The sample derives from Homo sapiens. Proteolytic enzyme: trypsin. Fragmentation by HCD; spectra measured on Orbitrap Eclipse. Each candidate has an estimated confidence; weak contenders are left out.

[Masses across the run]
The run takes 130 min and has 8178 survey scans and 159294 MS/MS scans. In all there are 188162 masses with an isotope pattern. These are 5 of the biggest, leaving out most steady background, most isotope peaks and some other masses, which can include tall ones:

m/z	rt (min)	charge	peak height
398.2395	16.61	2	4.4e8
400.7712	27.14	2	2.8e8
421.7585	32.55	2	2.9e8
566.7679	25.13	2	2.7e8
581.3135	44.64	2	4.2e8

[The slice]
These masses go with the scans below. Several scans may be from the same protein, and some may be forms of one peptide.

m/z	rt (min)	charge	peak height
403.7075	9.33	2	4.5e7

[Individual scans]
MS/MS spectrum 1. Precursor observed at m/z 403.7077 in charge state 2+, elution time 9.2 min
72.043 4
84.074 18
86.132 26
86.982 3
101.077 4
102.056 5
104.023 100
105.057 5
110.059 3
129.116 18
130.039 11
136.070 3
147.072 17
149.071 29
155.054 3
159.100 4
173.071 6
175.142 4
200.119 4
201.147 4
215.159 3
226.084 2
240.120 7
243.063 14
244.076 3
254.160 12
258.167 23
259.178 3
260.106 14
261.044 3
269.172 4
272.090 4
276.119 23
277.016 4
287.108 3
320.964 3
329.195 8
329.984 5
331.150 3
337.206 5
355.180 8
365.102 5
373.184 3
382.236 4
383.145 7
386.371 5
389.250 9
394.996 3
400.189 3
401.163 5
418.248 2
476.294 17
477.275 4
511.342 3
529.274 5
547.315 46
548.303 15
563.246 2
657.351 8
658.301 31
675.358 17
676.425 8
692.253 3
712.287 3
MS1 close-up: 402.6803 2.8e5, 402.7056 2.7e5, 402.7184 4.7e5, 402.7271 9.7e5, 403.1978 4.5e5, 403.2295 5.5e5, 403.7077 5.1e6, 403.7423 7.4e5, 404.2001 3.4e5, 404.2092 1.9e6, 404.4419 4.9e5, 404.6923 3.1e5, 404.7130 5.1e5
Peaks accounted for: 102.056 (E immonium); 260.106 (b2); 329.195 (y6-H2O++); 331.150 (b3); 389.250 (y3); 401.163 (b4-NH3); 476.294 (y4); 547.315 (y5); 657.351 (y6-H2O); 675.358 (y6)
Candidates:
#1 MQASIEK	70%
#2 another sequence or form	30%
Protein: Nucleophosmin (NPM1, P06748), if the peptide is right

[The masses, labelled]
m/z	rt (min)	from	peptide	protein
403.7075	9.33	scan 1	MQASIEK (uncertain)	NPM1, if the peptide is right